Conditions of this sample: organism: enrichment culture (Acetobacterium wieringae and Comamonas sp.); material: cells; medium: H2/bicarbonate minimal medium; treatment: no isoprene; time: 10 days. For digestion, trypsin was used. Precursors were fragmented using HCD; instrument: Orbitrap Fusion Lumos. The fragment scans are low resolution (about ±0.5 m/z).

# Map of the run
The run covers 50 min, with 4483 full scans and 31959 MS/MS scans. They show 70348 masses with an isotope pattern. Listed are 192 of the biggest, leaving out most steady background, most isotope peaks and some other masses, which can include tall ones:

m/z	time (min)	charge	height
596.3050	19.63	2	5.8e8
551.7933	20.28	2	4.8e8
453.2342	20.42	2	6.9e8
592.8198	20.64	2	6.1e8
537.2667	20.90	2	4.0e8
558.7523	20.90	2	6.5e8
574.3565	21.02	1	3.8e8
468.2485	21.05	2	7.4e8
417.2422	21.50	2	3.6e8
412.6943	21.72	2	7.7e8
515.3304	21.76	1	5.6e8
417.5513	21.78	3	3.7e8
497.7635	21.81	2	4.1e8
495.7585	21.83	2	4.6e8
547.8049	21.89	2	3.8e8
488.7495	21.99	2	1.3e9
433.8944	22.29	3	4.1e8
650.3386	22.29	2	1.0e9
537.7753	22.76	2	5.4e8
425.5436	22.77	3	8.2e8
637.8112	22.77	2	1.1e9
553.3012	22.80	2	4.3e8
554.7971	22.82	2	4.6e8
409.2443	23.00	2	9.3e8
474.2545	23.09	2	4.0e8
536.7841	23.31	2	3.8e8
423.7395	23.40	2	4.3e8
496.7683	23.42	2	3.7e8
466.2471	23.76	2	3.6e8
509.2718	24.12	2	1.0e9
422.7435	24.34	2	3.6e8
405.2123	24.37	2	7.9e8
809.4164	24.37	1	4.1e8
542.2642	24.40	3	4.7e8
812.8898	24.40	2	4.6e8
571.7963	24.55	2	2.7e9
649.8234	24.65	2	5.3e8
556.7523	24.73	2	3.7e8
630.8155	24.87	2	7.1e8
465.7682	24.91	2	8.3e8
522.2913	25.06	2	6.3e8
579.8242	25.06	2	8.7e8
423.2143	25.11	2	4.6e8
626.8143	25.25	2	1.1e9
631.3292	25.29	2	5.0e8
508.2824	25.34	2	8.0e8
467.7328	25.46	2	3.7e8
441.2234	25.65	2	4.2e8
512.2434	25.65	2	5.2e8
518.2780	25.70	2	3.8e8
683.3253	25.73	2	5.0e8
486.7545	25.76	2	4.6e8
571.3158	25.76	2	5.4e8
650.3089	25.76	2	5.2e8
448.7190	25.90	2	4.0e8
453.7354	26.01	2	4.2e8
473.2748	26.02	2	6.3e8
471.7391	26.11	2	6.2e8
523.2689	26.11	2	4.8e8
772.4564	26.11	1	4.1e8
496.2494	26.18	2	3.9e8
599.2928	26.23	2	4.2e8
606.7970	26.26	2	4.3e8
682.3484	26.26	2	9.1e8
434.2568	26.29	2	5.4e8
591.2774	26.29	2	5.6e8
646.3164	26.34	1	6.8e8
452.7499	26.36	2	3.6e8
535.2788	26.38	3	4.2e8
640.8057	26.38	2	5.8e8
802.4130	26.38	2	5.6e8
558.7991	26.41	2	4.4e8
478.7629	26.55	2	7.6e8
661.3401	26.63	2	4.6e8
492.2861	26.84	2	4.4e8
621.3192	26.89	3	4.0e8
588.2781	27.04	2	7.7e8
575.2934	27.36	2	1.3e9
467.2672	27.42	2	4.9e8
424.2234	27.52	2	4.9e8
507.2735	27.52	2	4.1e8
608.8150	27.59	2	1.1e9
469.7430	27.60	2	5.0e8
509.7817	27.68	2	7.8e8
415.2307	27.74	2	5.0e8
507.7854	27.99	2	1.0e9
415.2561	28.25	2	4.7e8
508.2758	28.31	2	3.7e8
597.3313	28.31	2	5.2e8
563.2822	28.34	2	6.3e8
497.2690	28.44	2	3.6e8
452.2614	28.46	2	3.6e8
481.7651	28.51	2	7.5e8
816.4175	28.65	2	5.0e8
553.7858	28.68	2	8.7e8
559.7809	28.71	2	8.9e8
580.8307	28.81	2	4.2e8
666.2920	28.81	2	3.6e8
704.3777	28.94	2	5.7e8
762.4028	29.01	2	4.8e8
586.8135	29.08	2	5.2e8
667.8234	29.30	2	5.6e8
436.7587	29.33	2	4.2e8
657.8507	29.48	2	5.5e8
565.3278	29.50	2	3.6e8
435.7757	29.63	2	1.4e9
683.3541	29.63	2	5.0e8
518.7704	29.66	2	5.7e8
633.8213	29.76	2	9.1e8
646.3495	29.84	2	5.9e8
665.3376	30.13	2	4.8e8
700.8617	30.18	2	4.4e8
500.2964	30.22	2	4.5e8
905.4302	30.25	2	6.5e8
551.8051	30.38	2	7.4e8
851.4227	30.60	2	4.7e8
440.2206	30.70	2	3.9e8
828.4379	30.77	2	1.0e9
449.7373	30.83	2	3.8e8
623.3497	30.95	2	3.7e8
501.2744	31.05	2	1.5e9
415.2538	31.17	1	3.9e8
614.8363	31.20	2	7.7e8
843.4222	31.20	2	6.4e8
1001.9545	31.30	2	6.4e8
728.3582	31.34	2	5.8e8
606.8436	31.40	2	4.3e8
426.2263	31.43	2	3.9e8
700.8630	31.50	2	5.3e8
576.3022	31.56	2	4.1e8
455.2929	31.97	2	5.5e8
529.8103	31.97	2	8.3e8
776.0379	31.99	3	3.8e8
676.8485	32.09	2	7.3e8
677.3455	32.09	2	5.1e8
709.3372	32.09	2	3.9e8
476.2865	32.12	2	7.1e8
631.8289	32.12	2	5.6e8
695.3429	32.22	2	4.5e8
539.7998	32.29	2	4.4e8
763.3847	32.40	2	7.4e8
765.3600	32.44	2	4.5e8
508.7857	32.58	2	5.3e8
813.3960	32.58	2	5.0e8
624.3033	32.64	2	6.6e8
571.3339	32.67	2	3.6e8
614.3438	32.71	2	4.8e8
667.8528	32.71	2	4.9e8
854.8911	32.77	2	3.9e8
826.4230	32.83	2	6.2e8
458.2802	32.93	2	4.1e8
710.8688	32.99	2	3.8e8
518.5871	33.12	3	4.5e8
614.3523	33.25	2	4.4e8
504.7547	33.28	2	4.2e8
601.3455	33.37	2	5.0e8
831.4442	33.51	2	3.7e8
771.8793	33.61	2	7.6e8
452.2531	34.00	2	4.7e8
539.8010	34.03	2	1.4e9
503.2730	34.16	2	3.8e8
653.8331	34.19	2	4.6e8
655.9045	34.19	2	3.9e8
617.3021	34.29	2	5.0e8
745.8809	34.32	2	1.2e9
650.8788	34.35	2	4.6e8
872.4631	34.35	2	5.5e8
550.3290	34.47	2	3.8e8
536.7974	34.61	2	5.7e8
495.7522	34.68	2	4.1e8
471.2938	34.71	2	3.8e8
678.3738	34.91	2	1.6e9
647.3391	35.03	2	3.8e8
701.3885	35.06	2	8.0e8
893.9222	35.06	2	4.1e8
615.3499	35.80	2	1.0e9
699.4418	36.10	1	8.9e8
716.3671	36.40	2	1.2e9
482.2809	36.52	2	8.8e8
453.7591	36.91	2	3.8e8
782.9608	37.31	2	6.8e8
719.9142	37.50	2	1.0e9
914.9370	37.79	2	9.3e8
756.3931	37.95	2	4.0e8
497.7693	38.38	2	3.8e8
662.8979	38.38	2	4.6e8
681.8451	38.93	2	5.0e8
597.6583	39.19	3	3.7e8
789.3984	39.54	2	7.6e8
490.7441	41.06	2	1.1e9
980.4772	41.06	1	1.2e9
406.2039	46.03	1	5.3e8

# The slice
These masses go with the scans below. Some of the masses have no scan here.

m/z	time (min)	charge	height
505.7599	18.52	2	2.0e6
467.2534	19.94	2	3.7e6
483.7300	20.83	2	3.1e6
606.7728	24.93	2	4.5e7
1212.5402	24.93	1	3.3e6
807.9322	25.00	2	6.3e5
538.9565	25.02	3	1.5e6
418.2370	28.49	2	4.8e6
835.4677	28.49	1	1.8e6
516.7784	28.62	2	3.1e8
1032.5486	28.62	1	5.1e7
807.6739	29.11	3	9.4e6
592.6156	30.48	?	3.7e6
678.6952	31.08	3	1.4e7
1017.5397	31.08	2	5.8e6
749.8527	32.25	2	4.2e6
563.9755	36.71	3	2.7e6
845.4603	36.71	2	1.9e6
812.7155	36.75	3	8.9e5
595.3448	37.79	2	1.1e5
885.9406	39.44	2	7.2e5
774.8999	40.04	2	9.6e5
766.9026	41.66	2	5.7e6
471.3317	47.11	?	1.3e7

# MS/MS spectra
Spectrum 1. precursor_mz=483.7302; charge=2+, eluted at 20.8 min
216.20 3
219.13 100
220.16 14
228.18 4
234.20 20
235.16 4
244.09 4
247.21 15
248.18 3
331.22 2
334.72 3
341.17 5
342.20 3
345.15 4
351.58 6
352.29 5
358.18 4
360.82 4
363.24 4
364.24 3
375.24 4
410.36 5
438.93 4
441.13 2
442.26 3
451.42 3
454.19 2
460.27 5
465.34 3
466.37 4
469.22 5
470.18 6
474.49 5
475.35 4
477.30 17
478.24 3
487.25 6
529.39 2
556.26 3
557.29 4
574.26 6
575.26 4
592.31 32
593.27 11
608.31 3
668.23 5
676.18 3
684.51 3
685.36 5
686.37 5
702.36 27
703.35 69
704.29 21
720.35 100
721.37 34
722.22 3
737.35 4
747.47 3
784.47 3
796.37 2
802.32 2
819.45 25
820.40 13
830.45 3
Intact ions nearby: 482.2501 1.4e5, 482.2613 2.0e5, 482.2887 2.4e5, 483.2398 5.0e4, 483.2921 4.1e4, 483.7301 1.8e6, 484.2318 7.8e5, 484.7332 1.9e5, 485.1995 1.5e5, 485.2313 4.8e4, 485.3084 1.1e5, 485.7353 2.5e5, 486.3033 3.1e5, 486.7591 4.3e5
Labelled peaks:
234.20 y2 +SK
363.24 y3 +E
477.30 y4 +N
592.31 y5 +D
720.35 y6 +Q
819.45 y7 +V
247.21 b2 +FV
375.24 b3 +Q
820.40 b7
216.20 y2-H2O
460.27 y4-NH3
574.26 y5-H2O
702.36 y6-H2O
703.35 y6-NH3
358.18 b3-NH3
219.13 a2
478.24 y4 iso1
593.27 y5 iso1
704.29 y6-NH3 iso1
721.37 y6 iso1
Match: FVQDNESK (near certain)

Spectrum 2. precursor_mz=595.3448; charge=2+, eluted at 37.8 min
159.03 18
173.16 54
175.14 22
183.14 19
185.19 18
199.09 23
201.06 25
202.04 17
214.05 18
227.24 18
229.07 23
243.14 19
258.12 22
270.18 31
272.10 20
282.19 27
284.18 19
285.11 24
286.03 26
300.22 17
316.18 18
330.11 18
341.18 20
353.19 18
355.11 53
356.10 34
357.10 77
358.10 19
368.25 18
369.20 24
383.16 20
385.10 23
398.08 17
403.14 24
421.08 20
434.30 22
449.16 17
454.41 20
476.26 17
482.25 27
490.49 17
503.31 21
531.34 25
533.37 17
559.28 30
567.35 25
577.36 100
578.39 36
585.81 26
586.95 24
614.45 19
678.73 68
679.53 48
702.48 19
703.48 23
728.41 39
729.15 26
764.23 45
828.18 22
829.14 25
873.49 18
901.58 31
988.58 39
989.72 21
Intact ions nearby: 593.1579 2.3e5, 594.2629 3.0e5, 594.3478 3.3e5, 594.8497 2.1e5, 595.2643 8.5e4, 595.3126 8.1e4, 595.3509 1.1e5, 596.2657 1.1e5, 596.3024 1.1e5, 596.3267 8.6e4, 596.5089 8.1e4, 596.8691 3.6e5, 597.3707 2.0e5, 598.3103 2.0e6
Labelled peaks: nothing assigned
Match: unknown

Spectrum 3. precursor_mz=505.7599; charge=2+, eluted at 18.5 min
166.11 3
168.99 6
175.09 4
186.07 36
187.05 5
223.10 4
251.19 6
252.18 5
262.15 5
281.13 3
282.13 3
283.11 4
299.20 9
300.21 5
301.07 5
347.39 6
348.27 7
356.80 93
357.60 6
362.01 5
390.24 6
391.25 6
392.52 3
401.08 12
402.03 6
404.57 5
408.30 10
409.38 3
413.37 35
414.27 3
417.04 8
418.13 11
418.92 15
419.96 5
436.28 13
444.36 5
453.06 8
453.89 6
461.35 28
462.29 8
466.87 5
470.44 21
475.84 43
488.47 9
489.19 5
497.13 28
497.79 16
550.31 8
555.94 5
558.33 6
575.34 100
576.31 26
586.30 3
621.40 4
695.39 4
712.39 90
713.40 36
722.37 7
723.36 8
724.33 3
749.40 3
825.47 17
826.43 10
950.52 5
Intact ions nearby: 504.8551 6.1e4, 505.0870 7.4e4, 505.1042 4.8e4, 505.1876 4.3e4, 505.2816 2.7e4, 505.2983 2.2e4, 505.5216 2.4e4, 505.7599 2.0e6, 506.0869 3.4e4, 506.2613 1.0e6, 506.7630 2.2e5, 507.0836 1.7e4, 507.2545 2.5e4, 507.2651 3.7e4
Labelled peaks:
175.09 y1 +R
262.15 y2 +S
390.24 y3 +Q
461.35 y4 +A
575.34 y5 +N
712.39 y6 +H
356.80 y6²⁺
825.47 y7 +I
413.37 y7²⁺
470.44 y8²⁺ +N
186.07 b2 +AN
299.20 b3 +I
436.28 b4 +H
550.31 b5 +N
621.40 b6 +A
749.40 b7 +Q
418.92 b8²⁺ +S
558.33 y5-NH3
695.39 y6-NH3
281.13 b3-H2O
408.30 a4
497.13 prec-H2O²⁺
462.29 y4 iso1
576.31 y5 iso1
713.40 y6 iso1
826.43 y7 iso1
Match: ANIHNAQSR (near certain)

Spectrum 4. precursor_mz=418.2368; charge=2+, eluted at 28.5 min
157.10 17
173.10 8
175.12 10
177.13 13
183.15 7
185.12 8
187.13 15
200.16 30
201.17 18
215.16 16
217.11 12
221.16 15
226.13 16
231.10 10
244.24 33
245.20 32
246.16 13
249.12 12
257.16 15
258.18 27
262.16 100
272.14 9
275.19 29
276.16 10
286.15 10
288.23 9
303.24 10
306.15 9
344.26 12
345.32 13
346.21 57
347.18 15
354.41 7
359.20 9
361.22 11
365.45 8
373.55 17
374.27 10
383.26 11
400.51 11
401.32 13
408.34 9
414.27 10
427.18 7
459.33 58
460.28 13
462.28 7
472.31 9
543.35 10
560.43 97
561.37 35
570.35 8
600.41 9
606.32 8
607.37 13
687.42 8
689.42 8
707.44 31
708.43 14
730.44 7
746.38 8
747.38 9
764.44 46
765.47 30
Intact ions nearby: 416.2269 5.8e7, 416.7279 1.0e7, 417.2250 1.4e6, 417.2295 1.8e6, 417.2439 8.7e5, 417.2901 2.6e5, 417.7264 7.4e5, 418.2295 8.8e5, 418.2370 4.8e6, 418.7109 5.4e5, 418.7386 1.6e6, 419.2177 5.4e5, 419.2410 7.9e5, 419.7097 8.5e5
Labelled peaks:
275.19 y2 +QK
346.21 y3 +A
459.33 y4 +L
560.43 y5 +T
707.44 y6 +F
354.41 y6²⁺
764.44 y7 +G
276.16 b3 +AGF
689.42 b7
257.16 y2-H2O
359.20 b4-H2O
472.31 b5-H2O
462.28 a5
258.18 b3-H2O or y2-NH3
543.35 b6-H2O or y5-NH3
460.28 y4 iso1
708.43 y6 iso1
Match: AGFTLAQK (near certain)

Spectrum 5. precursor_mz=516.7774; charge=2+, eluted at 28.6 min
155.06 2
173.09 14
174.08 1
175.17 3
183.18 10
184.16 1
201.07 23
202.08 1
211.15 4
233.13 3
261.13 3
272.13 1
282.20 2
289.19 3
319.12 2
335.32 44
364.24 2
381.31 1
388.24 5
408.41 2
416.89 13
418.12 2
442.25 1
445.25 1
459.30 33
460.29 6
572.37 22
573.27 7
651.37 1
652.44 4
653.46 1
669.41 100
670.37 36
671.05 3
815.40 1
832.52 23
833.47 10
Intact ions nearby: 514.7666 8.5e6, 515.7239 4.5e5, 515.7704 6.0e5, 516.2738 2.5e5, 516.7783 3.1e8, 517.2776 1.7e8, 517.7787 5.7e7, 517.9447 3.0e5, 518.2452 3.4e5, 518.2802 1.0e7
Labelled peaks:
175.17 y1 +R
289.19 y2 +N
388.24 y3 +V
459.30 y4 +A
572.37 y5 +I
669.41 y6 +P
335.32 y6²⁺
832.52 y7 +Y
416.89 y7²⁺
201.07 b2 +AE
364.24 b3 +Y
652.44 y6-NH3
183.18 b2-H2O
173.09 a2
460.29 y4 iso1
573.27 y5 iso1
653.46 y6-NH3 iso1
670.37 y6 iso1
833.47 y7 iso1
Match: AEYPIAVNR (near certain)

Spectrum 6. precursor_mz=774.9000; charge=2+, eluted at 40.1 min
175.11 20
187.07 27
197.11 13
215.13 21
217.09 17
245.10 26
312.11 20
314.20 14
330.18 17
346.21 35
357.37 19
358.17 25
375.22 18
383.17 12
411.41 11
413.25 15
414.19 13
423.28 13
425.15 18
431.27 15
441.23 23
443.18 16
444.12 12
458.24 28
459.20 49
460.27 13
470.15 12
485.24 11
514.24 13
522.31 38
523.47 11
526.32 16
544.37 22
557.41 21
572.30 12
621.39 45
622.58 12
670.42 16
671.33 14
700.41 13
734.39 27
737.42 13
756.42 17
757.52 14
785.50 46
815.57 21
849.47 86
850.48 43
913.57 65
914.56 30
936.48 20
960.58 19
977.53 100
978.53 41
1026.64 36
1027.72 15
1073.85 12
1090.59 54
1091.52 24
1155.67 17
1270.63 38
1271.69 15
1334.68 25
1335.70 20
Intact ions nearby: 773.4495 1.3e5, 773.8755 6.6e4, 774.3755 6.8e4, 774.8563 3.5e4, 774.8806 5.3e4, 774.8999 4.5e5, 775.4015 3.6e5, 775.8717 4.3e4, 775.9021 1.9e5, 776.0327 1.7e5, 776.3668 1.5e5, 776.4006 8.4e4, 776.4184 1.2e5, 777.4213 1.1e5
Labelled peaks:
175.11 y1 +R
375.22 y3 +SI
522.31 y4 +M[Oxidation]
621.39 y5 +V
734.39 y6 +I
849.47 y7 +D
425.15 y7²⁺
977.53 y8 +Q
1090.59 y9 +L
1334.68 y11 +DE
215.13 b2 +LT
330.18 b3 +D
459.20 b4 +E
572.30 b5 +L
700.41 b6 +Q
197.11 b2-H2O
312.11 b3-H2O
441.23 b4-H2O
187.07 a2
431.27 a4
544.37 a5
460.27 b4 iso1
523.47 y4 iso1
622.58 y5 iso1
850.48 y7 iso1
978.53 y8 iso1
1091.52 y9 iso1
1335.70 y11 iso1
Match: LTDELQDIVM[Oxidation]SIR (near certain)

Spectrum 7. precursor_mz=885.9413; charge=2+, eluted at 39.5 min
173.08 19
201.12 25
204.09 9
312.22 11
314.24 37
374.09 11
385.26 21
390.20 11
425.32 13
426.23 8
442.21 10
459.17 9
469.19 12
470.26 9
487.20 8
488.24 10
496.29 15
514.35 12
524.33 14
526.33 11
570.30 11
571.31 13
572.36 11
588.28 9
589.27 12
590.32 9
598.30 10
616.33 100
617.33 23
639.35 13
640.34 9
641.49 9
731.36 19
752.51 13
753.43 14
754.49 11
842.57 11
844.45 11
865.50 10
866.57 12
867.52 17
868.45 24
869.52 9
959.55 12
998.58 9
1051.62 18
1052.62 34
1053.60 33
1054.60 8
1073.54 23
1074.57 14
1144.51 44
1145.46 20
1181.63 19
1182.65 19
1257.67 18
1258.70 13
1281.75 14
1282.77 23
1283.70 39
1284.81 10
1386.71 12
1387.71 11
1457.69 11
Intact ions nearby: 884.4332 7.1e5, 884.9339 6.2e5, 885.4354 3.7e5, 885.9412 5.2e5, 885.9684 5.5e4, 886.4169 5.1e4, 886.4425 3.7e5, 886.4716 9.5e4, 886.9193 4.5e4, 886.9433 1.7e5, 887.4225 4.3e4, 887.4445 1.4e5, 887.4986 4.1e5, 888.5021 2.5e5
Labelled peaks:
204.09 y2 +GK
390.20 y4 +GE
616.33 y6 +PE
731.36 y7 +D
844.45 y8 +L
959.55 y9 +D
1073.54 y10 +N
1144.51 y11 +A
1257.67 y12 +I
1386.71 y13 +E
1457.69 y14 +A
201.12 b2 +TV
314.24 b3 +L
385.26 b4 +A
514.35 b5 +E
598.30 y6-H2O
496.29 b5-H2O
173.08 a2
617.33 y6 iso1
1074.57 y10 iso1
1145.46 y11 iso1
1258.70 y12 iso1
1387.71 y13 iso1
Match: TVLAEIANDLDPEGEGK (near certain)

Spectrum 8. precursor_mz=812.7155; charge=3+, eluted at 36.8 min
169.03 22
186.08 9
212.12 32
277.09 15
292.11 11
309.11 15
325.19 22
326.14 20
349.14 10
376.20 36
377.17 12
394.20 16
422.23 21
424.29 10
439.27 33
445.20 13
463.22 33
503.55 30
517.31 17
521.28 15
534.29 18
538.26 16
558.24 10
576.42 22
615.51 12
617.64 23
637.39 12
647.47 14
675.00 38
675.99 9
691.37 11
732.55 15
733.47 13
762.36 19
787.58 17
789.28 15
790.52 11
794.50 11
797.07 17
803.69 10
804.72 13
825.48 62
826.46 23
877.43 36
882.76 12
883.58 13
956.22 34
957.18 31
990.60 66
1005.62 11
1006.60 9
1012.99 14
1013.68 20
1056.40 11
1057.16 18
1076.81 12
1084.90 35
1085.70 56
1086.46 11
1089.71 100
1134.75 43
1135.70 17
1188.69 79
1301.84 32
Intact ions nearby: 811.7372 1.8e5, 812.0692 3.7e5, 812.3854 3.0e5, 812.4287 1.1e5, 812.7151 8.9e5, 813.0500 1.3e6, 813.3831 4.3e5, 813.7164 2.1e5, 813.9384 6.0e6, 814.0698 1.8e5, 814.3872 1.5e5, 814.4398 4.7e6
Labelled peaks:
1005.62 y8
503.55 y8²⁺
675.00 y11²⁺ +DLD
732.55 y12²⁺ +N[Deamidated]
797.07 y13²⁺ +E
882.76 y15²⁺ +DG
956.22 y16²⁺ +F
1012.99 y17²⁺ +I
1056.40 y18²⁺ +S
1084.90 y19²⁺ +G
1134.75 y20²⁺ +V
789.28 y21³⁺ +P
169.03 b2 +AP
325.19 b4 +VG
787.58 y6 or b8
825.48 y14²⁺ or b16²⁺
Match: APVGSIFDGEN[Deamidated]DLDAFEEPTRR (very likely)

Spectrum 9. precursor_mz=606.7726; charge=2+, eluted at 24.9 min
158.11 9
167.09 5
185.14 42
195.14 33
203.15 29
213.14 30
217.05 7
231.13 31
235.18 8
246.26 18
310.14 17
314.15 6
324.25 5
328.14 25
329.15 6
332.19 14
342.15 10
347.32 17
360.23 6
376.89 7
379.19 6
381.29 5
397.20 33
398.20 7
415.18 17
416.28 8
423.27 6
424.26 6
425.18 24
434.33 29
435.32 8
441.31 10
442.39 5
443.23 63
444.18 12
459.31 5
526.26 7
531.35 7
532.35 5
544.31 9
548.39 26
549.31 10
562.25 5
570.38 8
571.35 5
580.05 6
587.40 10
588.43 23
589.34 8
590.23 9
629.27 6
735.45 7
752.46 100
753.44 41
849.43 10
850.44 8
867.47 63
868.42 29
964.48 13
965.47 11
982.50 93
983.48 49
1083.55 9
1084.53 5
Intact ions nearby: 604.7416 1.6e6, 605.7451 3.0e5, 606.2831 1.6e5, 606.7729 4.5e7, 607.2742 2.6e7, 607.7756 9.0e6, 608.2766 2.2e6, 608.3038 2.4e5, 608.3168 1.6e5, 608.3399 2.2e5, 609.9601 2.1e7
Labelled peaks:
246.26 y2 +VK
347.32 y3 +T
434.33 y4 +S
548.39 y5 +N
752.46 y7 +FG
376.89 y7²⁺
867.47 y8 +D
982.50 y9 +D
1083.55 y10 +T
231.13 b2 +ET
531.35 y5-NH3
587.40 y6-H2O
588.43 y6-NH3
735.45 y7-NH3
964.48 y9-H2O
213.14 b2-H2O
328.14 b3-H2O
443.23 b4-H2O
590.23 b5-H2O
203.15 a2
849.43 y8-H2O or b8-NH3
435.32 y4 iso1
444.18 b4-H2O iso1
549.31 y5 iso1
589.34 y6-NH3 iso1
753.44 y7 iso1
868.42 y8 iso1
983.48 y9 iso1
1084.53 y10 iso1
Match: ETDDFGNSTVK (near certain)

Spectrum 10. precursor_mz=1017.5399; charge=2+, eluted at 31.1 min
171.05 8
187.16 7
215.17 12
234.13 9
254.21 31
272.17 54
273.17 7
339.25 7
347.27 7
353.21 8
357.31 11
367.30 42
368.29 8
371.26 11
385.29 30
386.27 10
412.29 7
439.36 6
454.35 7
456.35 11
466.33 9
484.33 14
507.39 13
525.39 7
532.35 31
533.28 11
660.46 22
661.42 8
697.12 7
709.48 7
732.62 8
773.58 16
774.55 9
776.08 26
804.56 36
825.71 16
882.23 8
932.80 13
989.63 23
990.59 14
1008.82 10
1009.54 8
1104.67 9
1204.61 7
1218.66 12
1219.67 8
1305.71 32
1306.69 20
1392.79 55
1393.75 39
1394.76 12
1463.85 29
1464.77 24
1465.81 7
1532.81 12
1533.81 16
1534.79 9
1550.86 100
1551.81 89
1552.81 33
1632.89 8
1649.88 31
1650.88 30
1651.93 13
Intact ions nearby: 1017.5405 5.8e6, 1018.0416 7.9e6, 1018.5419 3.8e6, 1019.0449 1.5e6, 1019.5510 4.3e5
Labelled peaks:
234.13 y2 +SK
347.27 y3 +L
532.35 y5 +GQ
660.46 y6 +K
773.58 y7 +L
989.63 y9 +SE
1104.67 y10 +D
1218.66 y11 +N
1305.71 y12 +S
1392.79 y13 +S
697.12 y13²⁺
1463.85 y14 +A
732.62 y14²⁺
1550.86 y15 +S
776.08 y15²⁺
1649.88 y16 +V
825.71 y16²⁺
882.23 y17²⁺ +L
932.80 y18²⁺ +T
171.05 b2 +GI
272.17 b3 +T
385.29 b4 +L
484.33 b5 +V
1532.81 y15-H2O
1533.81 y15-NH3
1632.89 y16-NH3
254.21 b3-H2O
367.30 b4-H2O
466.33 b5-H2O
357.31 a4
456.35 a5
1008.82 prec-H2O²⁺
368.29 b4-H2O iso1
386.27 b4 iso1
533.28 y5 iso1
661.42 y6 iso1
774.55 y7 iso1
990.59 y9 iso1
1219.67 y11 iso1
1306.69 y12 iso1
1393.75 y13 iso1
1464.77 y14 iso1
1534.79 y15-NH3 iso1
1551.81 y15 iso1
1650.88 y16 iso1
Match: GITLVSASSNDSELKGQLSK (near certain)

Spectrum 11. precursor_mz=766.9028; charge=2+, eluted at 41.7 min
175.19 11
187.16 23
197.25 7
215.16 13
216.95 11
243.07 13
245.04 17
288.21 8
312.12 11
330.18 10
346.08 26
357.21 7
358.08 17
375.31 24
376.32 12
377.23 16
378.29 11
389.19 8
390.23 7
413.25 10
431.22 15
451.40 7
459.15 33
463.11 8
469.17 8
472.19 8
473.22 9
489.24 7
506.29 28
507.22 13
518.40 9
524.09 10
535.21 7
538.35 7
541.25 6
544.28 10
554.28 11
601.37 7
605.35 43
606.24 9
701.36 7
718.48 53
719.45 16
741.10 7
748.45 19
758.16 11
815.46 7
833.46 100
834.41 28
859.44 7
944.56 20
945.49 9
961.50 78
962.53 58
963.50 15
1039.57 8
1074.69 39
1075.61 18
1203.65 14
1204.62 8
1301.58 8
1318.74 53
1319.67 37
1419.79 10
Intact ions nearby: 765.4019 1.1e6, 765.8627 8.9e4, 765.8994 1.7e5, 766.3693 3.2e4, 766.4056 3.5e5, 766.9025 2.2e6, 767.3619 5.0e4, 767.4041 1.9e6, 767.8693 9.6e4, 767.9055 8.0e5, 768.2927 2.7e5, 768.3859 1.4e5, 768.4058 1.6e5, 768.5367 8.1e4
Compared with scan 6, this peptide measures about 15.99 Da lighter. Shared peaks include that scan's b2, b3, b4, y1 and y3. Moved by the same mass: scan 6's y4 to 506.29, y5 to 605.35, y6 to 718.48, y7 to 833.46, y8 to 961.50.
Labelled peaks:
175.19 y1 +R
288.21 y2 +I
375.31 y3 +S
506.29 y4 +M
605.35 y5 +V
718.48 y6 +I
833.46 y7 +D
961.50 y8 +Q
1074.69 y9 +L
1203.65 y10 +E
1318.74 y11 +D
1419.79 y12 +T
215.16 b2 +LT
330.18 b3 +D
459.15 b4 +E
357.21 y3-H2O
489.24 y4-NH3
944.56 y8-NH3
472.19 y8-H2O²⁺
1301.58 y11-NH3
197.25 b2-H2O
312.12 b3-H2O
554.28 b5-H2O
187.16 a2
431.22 a4
544.28 a5
758.16 prec-H2O²⁺
606.24 y5 iso1
719.45 y6 iso1
834.41 y7 iso1
945.49 y8-NH3 iso1
962.53 y8 iso1
1075.61 y9 iso1
1204.62 y10 iso1
1319.67 y11 iso1
Match: LTDELQDIVMSIR (near certain)

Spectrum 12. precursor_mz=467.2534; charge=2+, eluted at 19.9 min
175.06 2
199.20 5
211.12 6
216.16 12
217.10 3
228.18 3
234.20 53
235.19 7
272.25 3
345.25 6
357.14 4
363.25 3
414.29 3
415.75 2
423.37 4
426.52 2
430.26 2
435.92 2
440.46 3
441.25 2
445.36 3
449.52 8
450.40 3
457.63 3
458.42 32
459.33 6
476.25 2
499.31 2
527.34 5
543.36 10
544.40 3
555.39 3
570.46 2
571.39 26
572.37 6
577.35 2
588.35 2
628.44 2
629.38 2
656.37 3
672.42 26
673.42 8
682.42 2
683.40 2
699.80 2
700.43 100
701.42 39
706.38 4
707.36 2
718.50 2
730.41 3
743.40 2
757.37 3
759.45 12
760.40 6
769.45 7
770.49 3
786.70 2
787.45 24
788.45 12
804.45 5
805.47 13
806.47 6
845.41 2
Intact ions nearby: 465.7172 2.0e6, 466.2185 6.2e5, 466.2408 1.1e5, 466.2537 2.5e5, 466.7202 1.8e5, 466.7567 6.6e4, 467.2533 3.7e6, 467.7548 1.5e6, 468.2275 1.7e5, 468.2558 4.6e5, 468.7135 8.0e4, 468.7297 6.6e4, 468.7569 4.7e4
Labelled peaks:
234.20 y2 +SK
363.25 y3 +E
706.38 y6 +ETL
228.18 b2 +AR
571.39 b5 +ETL
700.43 b6 +E
787.45 b7 +S
216.16 y2-H2O
211.12 b2-NH3
682.42 b6-H2O
769.45 b7-H2O
543.36 a5
672.42 a6
759.45 a7
458.42 prec-H2O²⁺
572.37 b5 iso1
701.42 b6 iso1
707.36 y6 iso1
788.45 b7 iso1
Match: ARETLESK (near certain)

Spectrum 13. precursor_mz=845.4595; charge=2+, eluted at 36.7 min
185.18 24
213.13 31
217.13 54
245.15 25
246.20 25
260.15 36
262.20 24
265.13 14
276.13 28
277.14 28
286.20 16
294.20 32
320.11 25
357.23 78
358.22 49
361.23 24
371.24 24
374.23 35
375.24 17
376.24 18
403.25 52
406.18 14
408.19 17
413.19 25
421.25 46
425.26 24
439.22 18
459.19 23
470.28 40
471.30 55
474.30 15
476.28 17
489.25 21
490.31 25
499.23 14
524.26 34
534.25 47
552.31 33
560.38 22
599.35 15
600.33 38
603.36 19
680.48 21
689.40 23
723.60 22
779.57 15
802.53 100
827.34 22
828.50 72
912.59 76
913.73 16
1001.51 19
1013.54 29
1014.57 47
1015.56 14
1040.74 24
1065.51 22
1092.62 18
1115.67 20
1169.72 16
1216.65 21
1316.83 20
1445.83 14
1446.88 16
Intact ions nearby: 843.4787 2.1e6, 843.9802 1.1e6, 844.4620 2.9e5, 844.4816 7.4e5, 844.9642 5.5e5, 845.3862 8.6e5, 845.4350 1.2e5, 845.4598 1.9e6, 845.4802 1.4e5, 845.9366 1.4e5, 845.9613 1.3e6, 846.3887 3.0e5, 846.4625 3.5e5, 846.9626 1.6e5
Labelled peaks:
262.20 y2 +DK
361.23 y3 +V
474.30 y4 +I
603.36 y5 +E
408.19 y7²⁺ +VI
912.59 y8 +P
1040.74 y9 +K
1169.72 y10 +E
1316.83 y11 +F
1445.83 y12 +E
723.60 y12²⁺
245.15 b2 +MI
374.23 b3 +E
1216.65 b10
217.13 a2
913.73 y8 iso1
Match: MIEFEKPVIEIVDK (near certain)

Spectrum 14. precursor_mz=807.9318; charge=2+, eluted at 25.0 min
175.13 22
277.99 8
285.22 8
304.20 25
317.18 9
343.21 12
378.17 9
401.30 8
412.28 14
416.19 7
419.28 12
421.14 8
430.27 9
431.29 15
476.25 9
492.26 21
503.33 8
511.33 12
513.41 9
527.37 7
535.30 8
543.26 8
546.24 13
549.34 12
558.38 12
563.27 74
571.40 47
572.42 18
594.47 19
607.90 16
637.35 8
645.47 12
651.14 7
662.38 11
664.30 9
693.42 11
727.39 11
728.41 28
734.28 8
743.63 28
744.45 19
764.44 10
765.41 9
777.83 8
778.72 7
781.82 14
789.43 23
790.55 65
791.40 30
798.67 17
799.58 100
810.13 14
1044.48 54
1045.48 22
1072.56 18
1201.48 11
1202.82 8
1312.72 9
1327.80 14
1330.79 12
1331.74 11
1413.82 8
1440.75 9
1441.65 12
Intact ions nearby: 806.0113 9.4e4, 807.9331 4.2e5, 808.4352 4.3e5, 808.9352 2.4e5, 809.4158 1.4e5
Labelled peaks:
175.13 y1 +R
401.30 y3 +II
571.40 y5 +VA
1072.56 y10
1201.48 y11 +E
1330.79 y12 +E
285.22 b2 +KR
543.26 b4 +EE
728.41 b6 +QG
1044.48 b9 +SND
607.90 b11²⁺ +VA
1327.80 b12 +I
664.30 b12²⁺
1440.75 b13 +I
563.27 b10-H2O²⁺
572.42 y5 iso1
1045.48 b9 iso1
1331.74 y12 iso1
Match: KREEQGSNDVAIIR (near certain)

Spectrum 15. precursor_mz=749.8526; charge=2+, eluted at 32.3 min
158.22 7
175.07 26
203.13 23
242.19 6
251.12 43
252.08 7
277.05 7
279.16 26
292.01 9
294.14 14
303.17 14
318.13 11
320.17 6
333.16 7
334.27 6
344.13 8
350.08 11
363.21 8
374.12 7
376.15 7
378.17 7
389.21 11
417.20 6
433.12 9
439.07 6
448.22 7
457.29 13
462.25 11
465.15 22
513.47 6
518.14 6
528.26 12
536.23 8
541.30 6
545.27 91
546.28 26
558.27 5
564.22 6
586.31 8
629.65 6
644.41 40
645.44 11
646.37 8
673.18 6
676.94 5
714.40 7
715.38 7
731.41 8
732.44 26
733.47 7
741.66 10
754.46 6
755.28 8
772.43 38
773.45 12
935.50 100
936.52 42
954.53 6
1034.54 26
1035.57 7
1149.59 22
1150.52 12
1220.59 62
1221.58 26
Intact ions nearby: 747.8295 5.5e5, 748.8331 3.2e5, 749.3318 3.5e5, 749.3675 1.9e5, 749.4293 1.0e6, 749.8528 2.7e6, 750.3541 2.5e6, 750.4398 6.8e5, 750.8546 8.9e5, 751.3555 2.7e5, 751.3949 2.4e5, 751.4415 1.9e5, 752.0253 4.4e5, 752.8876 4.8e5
Labelled peaks:
175.07 y1 +R
448.22 y4 +ASD
545.27 y5 +P
644.41 y6 +V
772.43 y7 +Q
935.50 y8 +Y
1034.54 y9 +V
1149.59 y10 +D
1220.59 y11 +A
279.16 b2 +FM
350.08 b3 +A
465.15 b4 +D
564.22 b5 +V
954.53 b8 +YQV
528.26 y5-NH3
754.46 y7-H2O
333.16 b3-NH3
251.12 a2
536.23 a5
645.44 y6 iso1
773.45 y7 iso1
936.52 y8 iso1
1035.57 y9 iso1
1150.52 y10 iso1
1221.58 y11 iso1
Match: FMADVYQVPASDR (near certain)

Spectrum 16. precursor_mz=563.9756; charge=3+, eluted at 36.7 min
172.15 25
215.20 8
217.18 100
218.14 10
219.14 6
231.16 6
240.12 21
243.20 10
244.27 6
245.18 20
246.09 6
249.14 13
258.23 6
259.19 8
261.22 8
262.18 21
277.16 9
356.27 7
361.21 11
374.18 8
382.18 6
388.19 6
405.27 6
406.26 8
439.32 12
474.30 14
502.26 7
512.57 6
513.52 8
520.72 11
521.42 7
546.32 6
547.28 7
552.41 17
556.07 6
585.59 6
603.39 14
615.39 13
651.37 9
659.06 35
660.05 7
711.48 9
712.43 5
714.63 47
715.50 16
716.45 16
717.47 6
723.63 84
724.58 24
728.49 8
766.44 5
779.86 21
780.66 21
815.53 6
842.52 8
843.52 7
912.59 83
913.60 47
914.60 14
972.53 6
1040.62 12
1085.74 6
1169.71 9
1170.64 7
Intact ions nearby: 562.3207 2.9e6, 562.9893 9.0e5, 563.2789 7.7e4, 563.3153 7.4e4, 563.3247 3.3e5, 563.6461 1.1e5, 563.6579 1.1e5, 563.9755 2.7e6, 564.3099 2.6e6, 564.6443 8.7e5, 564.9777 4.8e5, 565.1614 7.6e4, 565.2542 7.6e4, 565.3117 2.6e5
Same neutral mass as scan 13, at another charge and at about the same time. Shared peaks include scan 13's y2, y3, y4, y5, y8, y9, y10 and y12²⁺.
Labelled peaks:
262.18 y2 +DK
361.21 y3 +V
474.30 y4 +I
603.39 y5 +E
716.45 y6 +I
815.53 y7 +V
912.59 y8 +P
1040.62 y9 +K
1169.71 y10 +E
585.59 y10²⁺
659.06 y11²⁺ +F
723.63 y12²⁺ +E
779.86 y13²⁺ +I
245.18 b2 +MI
374.18 b3 +E
356.27 b3-H2O
217.18 a2
520.72 y9²⁺ or y13³⁺
714.63 b12²⁺ or y12-H2O²⁺
717.47 y6 iso1
913.60 y8 iso1
1170.64 y10 iso1
Match: MIEFEKPVIEIVDK (near certain)

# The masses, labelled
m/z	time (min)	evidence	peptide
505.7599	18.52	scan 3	ANIHNAQSR
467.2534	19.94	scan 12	ARETLESK
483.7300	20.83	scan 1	FVQDNESK
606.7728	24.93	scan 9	ETDDFGNSTVK
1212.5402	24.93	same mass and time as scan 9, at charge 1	ETDDFGNSTVK
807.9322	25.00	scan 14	KREEQGSNDVAIIR
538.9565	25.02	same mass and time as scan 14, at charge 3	KREEQGSNDVAIIR
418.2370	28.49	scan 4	AGFTLAQK
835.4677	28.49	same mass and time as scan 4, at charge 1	AGFTLAQK
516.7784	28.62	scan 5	AEYPIAVNR
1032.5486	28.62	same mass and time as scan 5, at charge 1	AEYPIAVNR
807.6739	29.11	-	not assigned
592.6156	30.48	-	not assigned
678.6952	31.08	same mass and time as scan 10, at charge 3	GITLVSASSNDSELKGQLSK
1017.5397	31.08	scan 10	GITLVSASSNDSELKGQLSK
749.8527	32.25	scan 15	FMADVYQVPASDR
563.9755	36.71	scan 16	MIEFEKPVIEIVDK
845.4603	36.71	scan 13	MIEFEKPVIEIVDK
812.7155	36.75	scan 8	APVGSIFDGEN[Deamidated]DLDAFEEPTRR
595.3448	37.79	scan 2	not assigned
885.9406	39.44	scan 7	TVLAEIANDLDPEGEGK
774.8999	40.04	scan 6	LTDELQDIVM[Oxidation]SIR
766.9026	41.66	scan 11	LTDELQDIVMSIR
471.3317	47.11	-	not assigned